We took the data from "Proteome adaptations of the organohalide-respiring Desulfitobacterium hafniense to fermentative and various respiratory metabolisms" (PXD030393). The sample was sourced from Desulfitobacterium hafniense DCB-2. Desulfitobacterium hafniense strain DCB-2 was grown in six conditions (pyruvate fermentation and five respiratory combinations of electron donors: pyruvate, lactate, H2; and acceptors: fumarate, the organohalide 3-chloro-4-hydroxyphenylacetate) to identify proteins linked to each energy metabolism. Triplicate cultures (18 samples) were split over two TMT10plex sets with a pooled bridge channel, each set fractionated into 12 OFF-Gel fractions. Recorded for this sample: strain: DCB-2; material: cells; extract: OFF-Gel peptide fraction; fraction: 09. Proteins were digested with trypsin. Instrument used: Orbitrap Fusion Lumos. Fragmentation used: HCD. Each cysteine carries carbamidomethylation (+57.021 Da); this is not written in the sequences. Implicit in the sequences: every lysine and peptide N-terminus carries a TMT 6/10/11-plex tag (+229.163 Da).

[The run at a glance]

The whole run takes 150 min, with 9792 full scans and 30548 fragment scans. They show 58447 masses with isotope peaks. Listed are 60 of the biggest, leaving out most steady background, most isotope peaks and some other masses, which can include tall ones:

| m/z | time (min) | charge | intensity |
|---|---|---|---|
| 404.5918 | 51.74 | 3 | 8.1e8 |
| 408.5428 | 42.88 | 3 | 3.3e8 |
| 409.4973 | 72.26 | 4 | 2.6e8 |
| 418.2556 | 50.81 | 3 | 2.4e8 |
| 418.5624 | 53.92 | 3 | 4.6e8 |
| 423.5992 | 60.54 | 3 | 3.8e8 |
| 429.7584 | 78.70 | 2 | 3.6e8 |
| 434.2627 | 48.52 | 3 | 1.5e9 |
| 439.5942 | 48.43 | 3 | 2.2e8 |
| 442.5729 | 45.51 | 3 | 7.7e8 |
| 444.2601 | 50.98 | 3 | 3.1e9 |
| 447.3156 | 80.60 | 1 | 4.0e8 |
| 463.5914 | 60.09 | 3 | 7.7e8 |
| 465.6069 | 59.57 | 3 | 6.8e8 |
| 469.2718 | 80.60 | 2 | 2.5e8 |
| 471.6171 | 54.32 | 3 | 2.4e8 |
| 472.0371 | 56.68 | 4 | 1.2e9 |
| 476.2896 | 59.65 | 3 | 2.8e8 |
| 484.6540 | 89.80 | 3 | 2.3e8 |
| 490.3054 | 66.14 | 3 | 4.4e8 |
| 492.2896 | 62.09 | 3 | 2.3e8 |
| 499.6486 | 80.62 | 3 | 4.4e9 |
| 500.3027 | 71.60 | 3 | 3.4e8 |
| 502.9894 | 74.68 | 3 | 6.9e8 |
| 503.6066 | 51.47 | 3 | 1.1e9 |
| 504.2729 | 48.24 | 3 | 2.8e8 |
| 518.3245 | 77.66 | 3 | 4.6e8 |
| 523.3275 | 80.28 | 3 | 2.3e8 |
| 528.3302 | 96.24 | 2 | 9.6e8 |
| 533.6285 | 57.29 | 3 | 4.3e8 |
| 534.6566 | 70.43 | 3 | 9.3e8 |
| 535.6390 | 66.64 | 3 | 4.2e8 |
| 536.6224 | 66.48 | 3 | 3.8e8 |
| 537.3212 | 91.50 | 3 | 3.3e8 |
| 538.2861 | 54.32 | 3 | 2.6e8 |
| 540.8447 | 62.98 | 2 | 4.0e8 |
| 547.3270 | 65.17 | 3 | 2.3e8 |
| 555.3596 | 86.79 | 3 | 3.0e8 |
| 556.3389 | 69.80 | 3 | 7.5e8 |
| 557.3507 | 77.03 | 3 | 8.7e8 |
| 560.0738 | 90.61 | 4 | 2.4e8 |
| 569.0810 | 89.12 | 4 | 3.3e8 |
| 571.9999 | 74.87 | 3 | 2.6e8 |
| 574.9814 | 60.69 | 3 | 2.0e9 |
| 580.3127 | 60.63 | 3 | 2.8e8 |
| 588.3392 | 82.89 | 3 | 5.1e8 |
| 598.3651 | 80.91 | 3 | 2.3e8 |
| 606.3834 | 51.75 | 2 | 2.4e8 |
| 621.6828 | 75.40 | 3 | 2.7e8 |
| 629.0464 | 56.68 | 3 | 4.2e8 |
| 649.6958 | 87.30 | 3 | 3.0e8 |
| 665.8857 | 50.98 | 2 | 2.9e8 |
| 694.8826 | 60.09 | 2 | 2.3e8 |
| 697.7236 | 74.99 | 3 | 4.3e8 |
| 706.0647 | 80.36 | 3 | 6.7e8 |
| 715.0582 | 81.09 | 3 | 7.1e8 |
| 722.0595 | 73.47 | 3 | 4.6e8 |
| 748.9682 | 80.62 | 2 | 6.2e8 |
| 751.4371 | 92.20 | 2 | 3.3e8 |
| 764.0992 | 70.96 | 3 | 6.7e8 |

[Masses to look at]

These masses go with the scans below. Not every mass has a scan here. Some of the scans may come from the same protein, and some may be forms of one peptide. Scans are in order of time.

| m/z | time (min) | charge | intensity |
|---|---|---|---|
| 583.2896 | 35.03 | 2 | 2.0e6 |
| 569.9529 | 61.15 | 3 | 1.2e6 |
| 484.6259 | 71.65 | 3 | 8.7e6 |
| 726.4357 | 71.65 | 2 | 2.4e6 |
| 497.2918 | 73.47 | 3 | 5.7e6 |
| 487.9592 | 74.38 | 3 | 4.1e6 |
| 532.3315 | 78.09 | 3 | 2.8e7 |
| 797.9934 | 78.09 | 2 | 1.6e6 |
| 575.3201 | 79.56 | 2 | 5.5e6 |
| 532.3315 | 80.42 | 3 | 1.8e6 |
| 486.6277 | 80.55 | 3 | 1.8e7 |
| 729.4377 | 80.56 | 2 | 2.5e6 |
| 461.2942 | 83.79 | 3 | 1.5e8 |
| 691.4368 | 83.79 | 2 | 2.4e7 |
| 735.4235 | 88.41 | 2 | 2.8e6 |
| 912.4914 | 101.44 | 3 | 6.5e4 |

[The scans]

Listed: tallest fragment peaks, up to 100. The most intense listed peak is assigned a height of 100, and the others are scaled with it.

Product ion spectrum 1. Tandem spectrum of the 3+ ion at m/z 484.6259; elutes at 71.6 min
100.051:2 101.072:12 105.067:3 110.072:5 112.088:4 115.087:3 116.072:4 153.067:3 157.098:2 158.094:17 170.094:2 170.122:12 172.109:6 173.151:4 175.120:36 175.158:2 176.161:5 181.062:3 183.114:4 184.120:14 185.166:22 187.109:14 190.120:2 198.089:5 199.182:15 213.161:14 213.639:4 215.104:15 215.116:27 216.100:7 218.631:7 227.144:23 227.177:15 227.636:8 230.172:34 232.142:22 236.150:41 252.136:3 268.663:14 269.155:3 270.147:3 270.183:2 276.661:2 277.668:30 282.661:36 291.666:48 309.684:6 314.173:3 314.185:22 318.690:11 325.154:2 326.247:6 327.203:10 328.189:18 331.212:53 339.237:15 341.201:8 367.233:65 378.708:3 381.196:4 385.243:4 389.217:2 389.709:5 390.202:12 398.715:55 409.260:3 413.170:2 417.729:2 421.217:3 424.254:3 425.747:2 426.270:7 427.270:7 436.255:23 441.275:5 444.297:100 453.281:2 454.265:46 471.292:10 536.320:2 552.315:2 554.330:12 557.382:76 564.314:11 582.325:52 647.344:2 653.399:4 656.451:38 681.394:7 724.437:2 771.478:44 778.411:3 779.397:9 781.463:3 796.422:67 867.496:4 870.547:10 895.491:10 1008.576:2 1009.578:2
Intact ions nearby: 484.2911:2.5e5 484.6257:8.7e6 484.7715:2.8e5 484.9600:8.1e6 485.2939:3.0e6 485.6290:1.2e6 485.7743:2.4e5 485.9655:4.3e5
Fragment assignments:
175.120,y1
232.142,y2
331.212,y3
444.297,y4
557.382,y5
656.451,y6
771.478,y7
870.547,y8
367.233,b1
184.120,b1^2
454.265,b2
227.636,b2^2
582.325,b3
291.666,b3^2
681.394,b4
341.201,b4^2
796.422,b5
398.715,b5^2
895.491,b6
1008.576,b7
158.094,y1-17
215.116,y2-17
314.185,y3-17
427.270,y4-17
436.255,b2-18
218.631,b2-18^2
564.314,b3-18
282.661,b3-18^2
778.411,b5-18
779.397,b5-17
389.709,b5-18^2
390.202,b5-17^2
339.237,a1
426.270,a2
554.330,a3
653.399,a4
867.496,a6
157.098,VG internal
185.166,VI-28 internal
187.109,VD-28 internal
198.089,SQ-18 internal
199.182,II-28 internal
213.161,VI internal
215.104,VD internal
216.100,SQ internal
227.177,II internal
270.183,IVG internal
314.173,VDV internal
326.247,VII internal
328.189,DVI internal
441.275,DVII internal
101.072,immonium Q
110.072,immonium H
112.088,immonium R-17
230.172,whole tag
1009.578,b7 13C
Suggested sequence: HSQVDVIIVGR (99%)

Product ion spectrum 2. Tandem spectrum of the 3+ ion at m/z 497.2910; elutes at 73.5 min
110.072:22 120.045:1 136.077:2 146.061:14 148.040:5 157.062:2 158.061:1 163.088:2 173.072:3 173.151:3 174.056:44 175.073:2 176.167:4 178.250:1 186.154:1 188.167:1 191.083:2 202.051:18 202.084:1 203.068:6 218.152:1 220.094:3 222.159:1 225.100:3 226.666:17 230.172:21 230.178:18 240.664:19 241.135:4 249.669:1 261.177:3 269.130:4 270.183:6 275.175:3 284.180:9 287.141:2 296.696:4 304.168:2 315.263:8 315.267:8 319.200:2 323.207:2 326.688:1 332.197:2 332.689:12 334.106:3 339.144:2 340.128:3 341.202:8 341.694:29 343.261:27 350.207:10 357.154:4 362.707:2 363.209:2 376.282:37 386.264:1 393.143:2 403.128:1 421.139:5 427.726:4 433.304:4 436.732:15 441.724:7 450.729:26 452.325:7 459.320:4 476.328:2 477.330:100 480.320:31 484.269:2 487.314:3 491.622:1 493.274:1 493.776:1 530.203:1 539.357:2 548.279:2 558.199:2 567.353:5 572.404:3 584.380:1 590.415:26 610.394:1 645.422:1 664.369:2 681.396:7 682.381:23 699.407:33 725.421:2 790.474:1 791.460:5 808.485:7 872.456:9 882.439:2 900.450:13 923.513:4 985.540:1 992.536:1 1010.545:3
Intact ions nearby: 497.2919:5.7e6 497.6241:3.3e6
Fragment assignments:
376.282,y1
477.330,y2
590.415,y3
808.485,y4
923.513,y5
1010.545,y6
343.261,b1
480.320,b2
240.664,b2^2
567.353,b3
284.180,b3^2
682.381,b4
341.694,b4^2
900.450,b5
450.729,b5^2
459.320,y2-18
572.404,y3-18
790.474,y4-18
791.460,y4-17
992.536,y6-18
275.175,b3-18^2
664.369,b4-18
332.689,b4-18^2
882.439,b5-18
441.724,b5-18^2
315.263,a1
452.325,a2
539.357,a3
872.456,a5
491.622,precursor-17^3
175.073,SD-28 internal
203.068,SD internal
225.100,HS internal
334.106,DW(diox) internal
340.128,HSD internal
403.128,SDW(diox)-18 internal
421.139,SDW(diox) internal
558.199,HSDW(diox) internal
110.072,immonium H
230.172,whole tag
Suggested sequence: IHSDW(diox)LTK (90%)

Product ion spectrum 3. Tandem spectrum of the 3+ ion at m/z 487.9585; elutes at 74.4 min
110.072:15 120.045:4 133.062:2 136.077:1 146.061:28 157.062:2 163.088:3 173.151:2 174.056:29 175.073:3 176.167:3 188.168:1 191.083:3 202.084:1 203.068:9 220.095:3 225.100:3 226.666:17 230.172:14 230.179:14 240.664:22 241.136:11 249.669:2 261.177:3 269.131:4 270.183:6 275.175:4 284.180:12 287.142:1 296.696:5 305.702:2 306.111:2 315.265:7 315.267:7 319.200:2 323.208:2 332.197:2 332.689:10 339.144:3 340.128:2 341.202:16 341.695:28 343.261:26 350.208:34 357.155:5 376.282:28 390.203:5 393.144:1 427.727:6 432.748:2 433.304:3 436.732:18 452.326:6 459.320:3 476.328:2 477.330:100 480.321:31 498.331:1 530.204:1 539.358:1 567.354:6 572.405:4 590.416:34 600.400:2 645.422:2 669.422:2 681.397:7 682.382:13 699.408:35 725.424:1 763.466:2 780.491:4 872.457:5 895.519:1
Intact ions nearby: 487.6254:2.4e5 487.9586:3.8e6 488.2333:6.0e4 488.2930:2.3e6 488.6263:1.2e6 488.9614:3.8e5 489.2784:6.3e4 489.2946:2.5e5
Relative to scan 2, the neutral mass is about 28.00 Da lighter. Recurring here: that scan's b2^2, b3, b3^2, b4, b4^2, y1, y2 and y3. Shifted by that mass, divided by the ion's charge: that scan's b5 to 872.457, b5^2 to 436.732, y4 to 780.491, y5 to 895.519.
Fragment assignments:
376.282,y1
477.330,y2
590.416,y3
780.491,y4
895.519,y5
343.261,b1
480.321,b2
240.664,b2^2
567.354,b3
284.180,b3^2
682.382,b4
341.695,b4^2
872.457,b5
436.732,b5^2
459.320,y2-18
572.405,y3-18
763.466,y4-17
275.175,b3-18^2
332.689,b4-18^2
427.727,b5-18^2
315.265,a1
452.326,a2
539.358,a3
175.073,SD-28 internal
203.068,SD internal
225.100,HS internal
306.111,DW(kyn) internal
340.128,HSD internal
393.144,SDW(kyn) internal
530.204,HSDW(kyn) internal
110.072,immonium H
230.172,whole tag
Suggested sequence: IHSDW(kyn)LTK (90%)

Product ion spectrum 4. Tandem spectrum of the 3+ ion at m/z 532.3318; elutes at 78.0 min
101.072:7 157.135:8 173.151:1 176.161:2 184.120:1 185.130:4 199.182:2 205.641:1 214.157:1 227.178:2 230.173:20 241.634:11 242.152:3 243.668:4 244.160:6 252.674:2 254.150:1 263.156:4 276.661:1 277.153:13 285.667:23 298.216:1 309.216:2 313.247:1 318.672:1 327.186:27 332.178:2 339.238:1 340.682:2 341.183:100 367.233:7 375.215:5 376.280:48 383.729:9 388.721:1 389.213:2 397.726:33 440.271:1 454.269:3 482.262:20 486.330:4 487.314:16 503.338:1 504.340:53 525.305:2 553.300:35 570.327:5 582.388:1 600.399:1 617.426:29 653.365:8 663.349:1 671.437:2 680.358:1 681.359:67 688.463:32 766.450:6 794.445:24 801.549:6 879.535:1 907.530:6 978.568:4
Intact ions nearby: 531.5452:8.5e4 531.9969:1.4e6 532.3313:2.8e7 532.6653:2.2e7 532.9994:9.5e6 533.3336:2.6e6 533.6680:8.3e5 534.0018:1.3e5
Fragment assignments:
376.280,y1
504.340,y2
252.674,y2^2
617.426,y3
309.216,y3^2
688.463,y4
801.549,y5
367.233,b1
184.120,b1^2
482.262,b2
241.634,b2^2
553.300,b3
277.153,b3^2
681.359,b4
341.183,b4^2
794.445,b5
397.726,b5^2
907.530,b6
454.269,b6^2
978.568,b7
486.330,y2-18
487.314,y2-17
244.160,y2-17^2
600.399,y3-17
671.437,y4-17
663.349,b4-18
332.178,b4-18^2
388.721,b5-18^2
389.213,b5-17^2
339.238,a1
525.305,a3
653.365,a4
766.450,a5
879.535,a6
157.135,LA-28 internal
185.130,LA internal
199.182,LL-28 internal
214.157,QL-28 internal
227.178,LL internal
242.152,QL internal
298.216,LLA internal
101.072,immonium Q
230.173,whole tag
Suggested sequence: HDAQLLALQK (99%)

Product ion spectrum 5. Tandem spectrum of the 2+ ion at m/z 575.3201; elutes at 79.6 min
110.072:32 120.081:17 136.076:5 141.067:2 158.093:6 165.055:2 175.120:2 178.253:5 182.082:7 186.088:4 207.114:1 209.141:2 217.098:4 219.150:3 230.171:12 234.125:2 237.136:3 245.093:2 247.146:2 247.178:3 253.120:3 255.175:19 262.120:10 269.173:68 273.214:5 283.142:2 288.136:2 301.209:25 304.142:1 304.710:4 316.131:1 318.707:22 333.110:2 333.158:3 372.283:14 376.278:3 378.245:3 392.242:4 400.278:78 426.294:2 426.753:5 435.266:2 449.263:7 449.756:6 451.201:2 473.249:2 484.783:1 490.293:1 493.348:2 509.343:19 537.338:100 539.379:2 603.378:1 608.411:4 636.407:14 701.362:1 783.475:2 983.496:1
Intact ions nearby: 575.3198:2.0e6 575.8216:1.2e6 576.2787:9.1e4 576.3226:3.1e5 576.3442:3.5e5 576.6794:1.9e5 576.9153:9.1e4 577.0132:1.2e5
Fragment assignments:
182.082,y1
253.120,y2
301.209,b1
400.278,b2
537.338,b3
636.407,b4
318.707,b4^2
783.475,b5
392.242,b5^2
449.263,b6^2
484.783,b7^2
273.214,a1
372.283,a2
509.343,a3
608.411,a4
158.093,NA-28 internal
186.088,NA internal
209.141,VH-28 internal
219.150,VF-28 internal
234.125,FN-28 internal
237.136,VH internal
247.146,VF internal
262.120,FN internal
333.158,FNA internal
110.072,immonium H
120.081,immonium F
136.076,immonium Y
230.171,whole tag
Suggested sequence: AVHVFNAY (99%)

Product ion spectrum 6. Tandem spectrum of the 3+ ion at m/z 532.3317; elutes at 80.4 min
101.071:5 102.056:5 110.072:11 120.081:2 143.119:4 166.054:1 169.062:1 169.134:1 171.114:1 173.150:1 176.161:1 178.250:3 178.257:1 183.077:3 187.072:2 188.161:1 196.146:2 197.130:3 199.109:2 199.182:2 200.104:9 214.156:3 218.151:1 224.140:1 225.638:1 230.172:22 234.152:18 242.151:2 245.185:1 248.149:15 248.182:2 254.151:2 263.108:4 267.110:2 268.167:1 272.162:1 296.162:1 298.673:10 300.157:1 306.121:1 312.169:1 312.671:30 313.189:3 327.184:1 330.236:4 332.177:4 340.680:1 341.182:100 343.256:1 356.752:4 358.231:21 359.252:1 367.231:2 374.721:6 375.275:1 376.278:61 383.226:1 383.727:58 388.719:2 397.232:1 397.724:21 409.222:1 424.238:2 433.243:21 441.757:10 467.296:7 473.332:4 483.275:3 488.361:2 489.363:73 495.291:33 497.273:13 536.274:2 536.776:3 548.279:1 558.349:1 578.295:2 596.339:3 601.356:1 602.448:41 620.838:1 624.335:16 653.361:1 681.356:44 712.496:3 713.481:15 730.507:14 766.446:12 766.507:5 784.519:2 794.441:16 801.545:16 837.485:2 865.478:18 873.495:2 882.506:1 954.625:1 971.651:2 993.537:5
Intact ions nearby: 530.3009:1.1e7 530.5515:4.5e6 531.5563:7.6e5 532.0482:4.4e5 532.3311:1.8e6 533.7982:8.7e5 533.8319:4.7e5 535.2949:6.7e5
Fragment assignments:
376.278,y1
730.507,y4
801.545,y5
367.231,b1
681.356,b4
341.182,b4^2
794.441,b5
397.724,b5^2
865.478,b6
433.243,b6^2
359.252,y1-17
712.496,y4-18
713.481,y4-17
784.519,y5-17
332.177,b4-18^2
388.719,b5-18^2
424.238,b6-18^2
601.356,b9-18^2
653.361,a4
766.446,a5
837.485,a6
187.072,DA internal
200.104,AQ internal
214.156,QL-28 internal
242.151,QL internal
313.189,AQL internal
101.071,immonium Q
110.072,immonium H
230.172,whole tag
Suggested sequence: HDAQLALLQK (70%)

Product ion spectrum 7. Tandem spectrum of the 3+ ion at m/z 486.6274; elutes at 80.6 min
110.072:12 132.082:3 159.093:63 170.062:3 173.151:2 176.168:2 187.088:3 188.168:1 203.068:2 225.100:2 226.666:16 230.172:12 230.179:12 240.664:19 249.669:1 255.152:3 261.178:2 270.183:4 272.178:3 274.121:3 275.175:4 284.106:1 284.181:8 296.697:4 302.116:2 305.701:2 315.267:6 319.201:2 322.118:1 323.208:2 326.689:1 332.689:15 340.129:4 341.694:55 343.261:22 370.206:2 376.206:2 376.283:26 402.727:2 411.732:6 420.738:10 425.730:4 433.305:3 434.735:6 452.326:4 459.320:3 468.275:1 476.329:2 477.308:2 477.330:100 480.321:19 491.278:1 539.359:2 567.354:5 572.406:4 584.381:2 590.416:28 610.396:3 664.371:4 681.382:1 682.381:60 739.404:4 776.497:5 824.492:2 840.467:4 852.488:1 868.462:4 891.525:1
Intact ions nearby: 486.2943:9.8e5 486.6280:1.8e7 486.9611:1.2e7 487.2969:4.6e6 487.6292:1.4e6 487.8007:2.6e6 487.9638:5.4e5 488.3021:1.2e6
Against scan 3, the neutral mass is about 3.99 Da lighter. The peaks in common include scan 3's b2^2, b3, b3^2, b4, b4^2, y1, y2 and y3. Moved by the same mass, divided by the ion's charge: that scan's b5 to 868.462, b5^2 to 434.735, y4 to 776.497, y5 to 891.525.
Fragment assignments:
376.283,y1
477.330,y2
590.416,y3
776.497,y4
891.525,y5
343.261,b1
480.321,b2
240.664,b2^2
567.354,b3
284.181,b3^2
682.381,b4
341.694,b4^2
868.462,b5
434.735,b5^2
491.278,b6^2
459.320,y2-18
572.406,y3-18
275.175,b3-18^2
664.371,b4-18
332.689,b4-18^2
425.730,b5-18^2
315.267,a1
452.326,a2
539.359,a3
840.467,a5
203.068,SD internal
225.100,HS internal
274.121,DW-28 internal
302.116,DW internal
322.118,HSD-18 internal
340.129,HSD internal
110.072,immonium H
159.093,immonium W
230.172,whole tag
Suggested sequence: IHSDWLTK (99%)

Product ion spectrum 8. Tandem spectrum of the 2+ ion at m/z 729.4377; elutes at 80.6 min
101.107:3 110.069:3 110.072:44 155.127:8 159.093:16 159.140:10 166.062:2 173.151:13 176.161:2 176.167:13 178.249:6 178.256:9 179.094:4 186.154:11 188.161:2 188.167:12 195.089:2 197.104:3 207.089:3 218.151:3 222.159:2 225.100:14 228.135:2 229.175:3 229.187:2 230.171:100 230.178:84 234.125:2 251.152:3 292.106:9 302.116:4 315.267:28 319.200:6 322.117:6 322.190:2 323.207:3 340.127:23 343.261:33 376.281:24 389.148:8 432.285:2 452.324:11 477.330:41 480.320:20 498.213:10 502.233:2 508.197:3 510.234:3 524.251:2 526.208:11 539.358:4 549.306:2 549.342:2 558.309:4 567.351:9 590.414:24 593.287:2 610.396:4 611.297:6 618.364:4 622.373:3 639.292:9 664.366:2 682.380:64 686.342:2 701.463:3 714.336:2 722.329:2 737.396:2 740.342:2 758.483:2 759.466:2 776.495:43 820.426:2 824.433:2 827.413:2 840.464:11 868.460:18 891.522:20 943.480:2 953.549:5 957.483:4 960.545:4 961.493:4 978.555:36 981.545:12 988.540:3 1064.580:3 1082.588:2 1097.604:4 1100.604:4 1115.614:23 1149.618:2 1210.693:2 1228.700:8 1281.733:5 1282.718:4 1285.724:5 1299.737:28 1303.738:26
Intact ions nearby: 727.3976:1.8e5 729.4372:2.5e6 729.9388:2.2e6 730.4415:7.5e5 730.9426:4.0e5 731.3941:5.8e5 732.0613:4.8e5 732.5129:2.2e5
Same neutral mass as scan 7, at another charge and at about the same time. Recurring here: that scan's b3, b4, b5, y1, y2, y3, y4 and y5.
Fragment assignments:
376.281,y1
477.330,y2
590.414,y3
776.495,y4
891.522,y5
978.555,y6
1115.614,y7
558.309,y7^2
343.261,b1
480.320,b2
567.351,b3
682.380,b4
868.460,b5
981.545,b6
1082.588,b7
758.483,y4-18
759.466,y4-17
960.545,y6-18
1097.604,y7-18
549.306,y7-18^2
549.342,b3-18
664.366,b4-18
1064.580,b7-18
452.324,a2
539.358,a3
840.464,a5
953.549,a6
197.104,HS-28 internal
207.089,HS-18 internal
225.100,HS internal
302.116,DW internal
322.117,HSD-18 internal
340.127,HSD internal
389.148,SDW internal
502.233,SDWL internal
526.208,HSDW internal
110.072,immonium H
159.093,immonium W
230.171,whole tag
Suggested sequence: IHSDWLTK (99%)

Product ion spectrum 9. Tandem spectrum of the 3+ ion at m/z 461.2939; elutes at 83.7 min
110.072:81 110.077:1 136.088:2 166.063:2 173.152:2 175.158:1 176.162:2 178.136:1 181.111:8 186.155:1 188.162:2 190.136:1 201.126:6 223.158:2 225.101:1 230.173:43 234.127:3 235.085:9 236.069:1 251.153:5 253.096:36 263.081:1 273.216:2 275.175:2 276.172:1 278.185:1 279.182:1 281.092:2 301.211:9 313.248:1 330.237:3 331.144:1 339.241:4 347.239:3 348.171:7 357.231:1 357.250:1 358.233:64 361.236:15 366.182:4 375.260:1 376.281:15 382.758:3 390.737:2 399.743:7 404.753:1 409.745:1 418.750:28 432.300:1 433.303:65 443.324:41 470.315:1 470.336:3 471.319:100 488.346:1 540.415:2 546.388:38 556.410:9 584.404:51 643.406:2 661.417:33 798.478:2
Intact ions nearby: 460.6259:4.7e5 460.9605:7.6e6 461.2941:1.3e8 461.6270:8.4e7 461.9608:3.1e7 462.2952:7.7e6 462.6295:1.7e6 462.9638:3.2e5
Fragment assignments:
376.281,y1
433.303,y2
546.388,y3
661.417,y4
798.478,y5
399.743,y5^2
301.211,b1
358.233,b2
471.319,b3
584.404,b4
361.236,b5^2
418.750,b6^2
643.406,y4-18
390.737,y5-18^2
409.745,b6-18^2
273.216,a1
330.237,a2
443.324,a3
556.410,a4
223.158,LH-28 internal
225.101,HD-28 internal
251.153,LH internal
253.096,HD internal
366.182,LHD internal
110.072,immonium H
230.173,whole tag
Suggested sequence: AGLLHDLGK (90%); or AGLLHDIGK (5%)
The I/L forms fit the peaks equally well.

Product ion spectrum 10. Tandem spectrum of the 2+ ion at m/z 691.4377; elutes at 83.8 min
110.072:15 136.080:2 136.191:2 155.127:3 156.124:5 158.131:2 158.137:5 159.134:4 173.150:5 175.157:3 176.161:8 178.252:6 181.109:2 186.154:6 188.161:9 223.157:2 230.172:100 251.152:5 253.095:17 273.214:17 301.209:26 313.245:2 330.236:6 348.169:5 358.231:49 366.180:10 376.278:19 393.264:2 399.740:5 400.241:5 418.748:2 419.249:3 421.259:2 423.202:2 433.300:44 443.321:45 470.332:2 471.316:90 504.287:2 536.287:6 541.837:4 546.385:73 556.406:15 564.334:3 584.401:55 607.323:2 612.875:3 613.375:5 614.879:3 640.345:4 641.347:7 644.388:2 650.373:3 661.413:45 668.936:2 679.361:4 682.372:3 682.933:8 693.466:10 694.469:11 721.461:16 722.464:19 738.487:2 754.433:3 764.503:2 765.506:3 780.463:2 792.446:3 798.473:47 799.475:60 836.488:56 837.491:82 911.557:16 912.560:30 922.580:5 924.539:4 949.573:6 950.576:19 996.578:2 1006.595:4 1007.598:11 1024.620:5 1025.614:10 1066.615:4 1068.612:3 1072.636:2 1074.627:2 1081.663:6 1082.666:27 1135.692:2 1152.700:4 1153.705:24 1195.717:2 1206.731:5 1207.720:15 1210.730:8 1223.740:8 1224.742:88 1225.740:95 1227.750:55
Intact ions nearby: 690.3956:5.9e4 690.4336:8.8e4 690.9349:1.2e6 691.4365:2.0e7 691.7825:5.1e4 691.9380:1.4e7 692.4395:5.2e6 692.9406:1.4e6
The same neutral mass as scan 9, in a different charge state and at about the same time. Recurring here: scan 9's b4, b6^2, y1, y2, y3, y4, y5 and y5^2.
Fragment assignments:
376.278,y1
433.300,y2
546.385,y3
661.413,y4
798.473,y5
399.740,y5^2
911.557,y6
1081.663,y8
301.209,b1
358.231,b2
471.316,b3
584.401,b4
721.461,b5
836.488,b6
418.748,b6^2
949.573,b7
1006.595,b8
644.388,y4-17
780.463,y5-18
273.214,a1
330.236,a2
443.321,a3
556.406,a4
693.466,a5
223.157,LH-28 internal
251.152,LH internal
253.095,HD internal
366.180,LHD internal
421.259,GLLH internal
423.202,HDLG internal
110.072,immonium H
230.172,whole tag
400.241,y5^2 13C
Suggested sequence: AGLLHDLGK (90%); or AGLLHDIGK (5%)
The I/L forms fit the peaks equally well.

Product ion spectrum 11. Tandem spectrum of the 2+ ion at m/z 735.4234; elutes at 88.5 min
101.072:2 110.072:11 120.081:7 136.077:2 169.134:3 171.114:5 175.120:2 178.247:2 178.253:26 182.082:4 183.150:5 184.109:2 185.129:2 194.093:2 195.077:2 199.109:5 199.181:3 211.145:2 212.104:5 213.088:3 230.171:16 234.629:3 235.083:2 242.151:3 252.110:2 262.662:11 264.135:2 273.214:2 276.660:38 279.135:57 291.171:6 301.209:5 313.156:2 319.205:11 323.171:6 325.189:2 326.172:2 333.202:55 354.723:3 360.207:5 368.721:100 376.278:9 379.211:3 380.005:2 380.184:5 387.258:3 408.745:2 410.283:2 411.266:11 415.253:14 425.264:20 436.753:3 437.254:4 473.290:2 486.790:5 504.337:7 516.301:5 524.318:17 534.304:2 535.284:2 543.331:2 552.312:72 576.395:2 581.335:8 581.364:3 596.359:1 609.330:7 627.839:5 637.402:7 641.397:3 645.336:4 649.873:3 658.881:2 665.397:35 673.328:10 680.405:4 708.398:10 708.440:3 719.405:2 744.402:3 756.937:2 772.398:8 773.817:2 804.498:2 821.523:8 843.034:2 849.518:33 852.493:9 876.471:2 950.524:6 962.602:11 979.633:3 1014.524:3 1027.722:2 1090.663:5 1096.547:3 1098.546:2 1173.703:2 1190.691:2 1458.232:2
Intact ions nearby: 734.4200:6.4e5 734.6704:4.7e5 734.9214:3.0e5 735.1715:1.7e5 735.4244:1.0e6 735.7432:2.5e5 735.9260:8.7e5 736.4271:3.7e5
Fragment assignments:
182.082,y1
279.135,y2
380.184,y3
301.209,b1
415.253,b2
552.312,b3
665.397,b4
368.721,b5^2
849.518,b6
425.264,b6^2
962.602,b7
1090.663,b8
596.359,b9^2
534.304,b3-18
535.284,b3-17
719.405,b5-17
360.207,b5-17^2
473.290,b7-17^2
1173.703,b9-18
273.214,a1
387.258,a2
524.318,a3
637.402,a4
821.523,a6
171.114,TP-28 internal
185.129,LA internal
199.109,TP internal
242.151,IQ internal
252.110,NH internal
101.072,immonium Q
110.072,immonium H
136.077,immonium Y
230.171,whole tag
Suggested sequence: ANHLAIIQTPY (99%)

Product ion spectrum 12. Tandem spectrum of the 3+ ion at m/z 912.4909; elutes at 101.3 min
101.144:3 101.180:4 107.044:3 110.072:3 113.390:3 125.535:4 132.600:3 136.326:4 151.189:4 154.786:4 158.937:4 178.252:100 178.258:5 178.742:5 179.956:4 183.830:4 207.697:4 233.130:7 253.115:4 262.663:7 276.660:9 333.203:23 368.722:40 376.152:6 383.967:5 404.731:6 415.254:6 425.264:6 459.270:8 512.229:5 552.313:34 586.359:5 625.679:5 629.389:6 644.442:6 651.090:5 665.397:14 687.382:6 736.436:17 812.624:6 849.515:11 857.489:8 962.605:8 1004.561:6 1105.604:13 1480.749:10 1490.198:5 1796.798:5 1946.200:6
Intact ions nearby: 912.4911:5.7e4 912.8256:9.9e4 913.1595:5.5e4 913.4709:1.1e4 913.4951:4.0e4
Compared with scan 11, this peptide measures about 1265.62 Da heavier. The peaks in common include that scan's b2, b3, b4, b5^2, b6, b6^2 and b7.
Fragment assignments:
415.254,b2
552.313,b3
276.660,b3^2
665.397,b4
333.203,b4^2
736.436,b5
368.722,b5^2
849.515,b6
425.264,b6^2
962.605,b7
687.382,y6-64
857.489,y8-64
1004.561,y9-64
1105.604,y10-64
1480.749,y13-64
376.152,PYD internal
110.072,immonium H
Suggested sequence: ANHLAIIQTPYDTFAVTTM(ox)INR (90%)

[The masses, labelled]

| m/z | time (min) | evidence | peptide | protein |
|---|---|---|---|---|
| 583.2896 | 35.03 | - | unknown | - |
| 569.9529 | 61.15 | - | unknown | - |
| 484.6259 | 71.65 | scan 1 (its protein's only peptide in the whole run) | HSQVDVIIVGR | xseA (rests on one peptide) |
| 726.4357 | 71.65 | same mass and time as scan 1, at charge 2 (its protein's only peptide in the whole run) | HSQVDVIIVGR | xseA (rests on one peptide) |
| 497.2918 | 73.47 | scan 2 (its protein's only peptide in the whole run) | IHSDW(diox)LTK | clpP1 (rests on one peptide) |
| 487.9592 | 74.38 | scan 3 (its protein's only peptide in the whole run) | IHSDW(kyn)LTK | clpP1 (rests on one peptide) |
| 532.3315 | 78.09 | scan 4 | HDAQLLALQK | Putative signal transduction protein with CBS and DRTGG domains (B8FTK3) |
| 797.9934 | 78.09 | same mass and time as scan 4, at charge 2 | HDAQLLALQK | Putative signal transduction protein with CBS and DRTGG domains (B8FTK3) |
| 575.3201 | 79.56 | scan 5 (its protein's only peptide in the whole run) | AVHVFNAY | Polysulphide reductase NrfD (B8FP38) (rests on one peptide) |
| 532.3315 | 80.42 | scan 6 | HDAQLALLQK (uncertain) | - |
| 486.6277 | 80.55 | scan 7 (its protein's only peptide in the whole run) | IHSDWLTK | clpP1 (rests on one peptide) |
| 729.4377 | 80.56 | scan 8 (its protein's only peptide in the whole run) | IHSDWLTK | clpP1 (rests on one peptide) |
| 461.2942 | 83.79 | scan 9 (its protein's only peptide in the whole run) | AGLLHDLGK | rny (rests on one peptide) |
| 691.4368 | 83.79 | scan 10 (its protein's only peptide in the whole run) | AGLLHDLGK | rny (rests on one peptide) |
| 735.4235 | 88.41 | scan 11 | ANHLAIIQTPY | Putative signal transduction protein with CBS and DRTGG domains (B8FTK3) |
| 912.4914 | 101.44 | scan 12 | ANHLAIIQTPYDTFAVTTM(ox)INR | Putative signal transduction protein with CBS and DRTGG domains (B8FTK3) |

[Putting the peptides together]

- Scans 4, 11 and 12: 3 peptides of Putative signal transduction protein with CBS and DRTGG domains (Dhaf_2409, B8FTK3). These scans cover residues 126-135 and 157-178 of its 437 residues.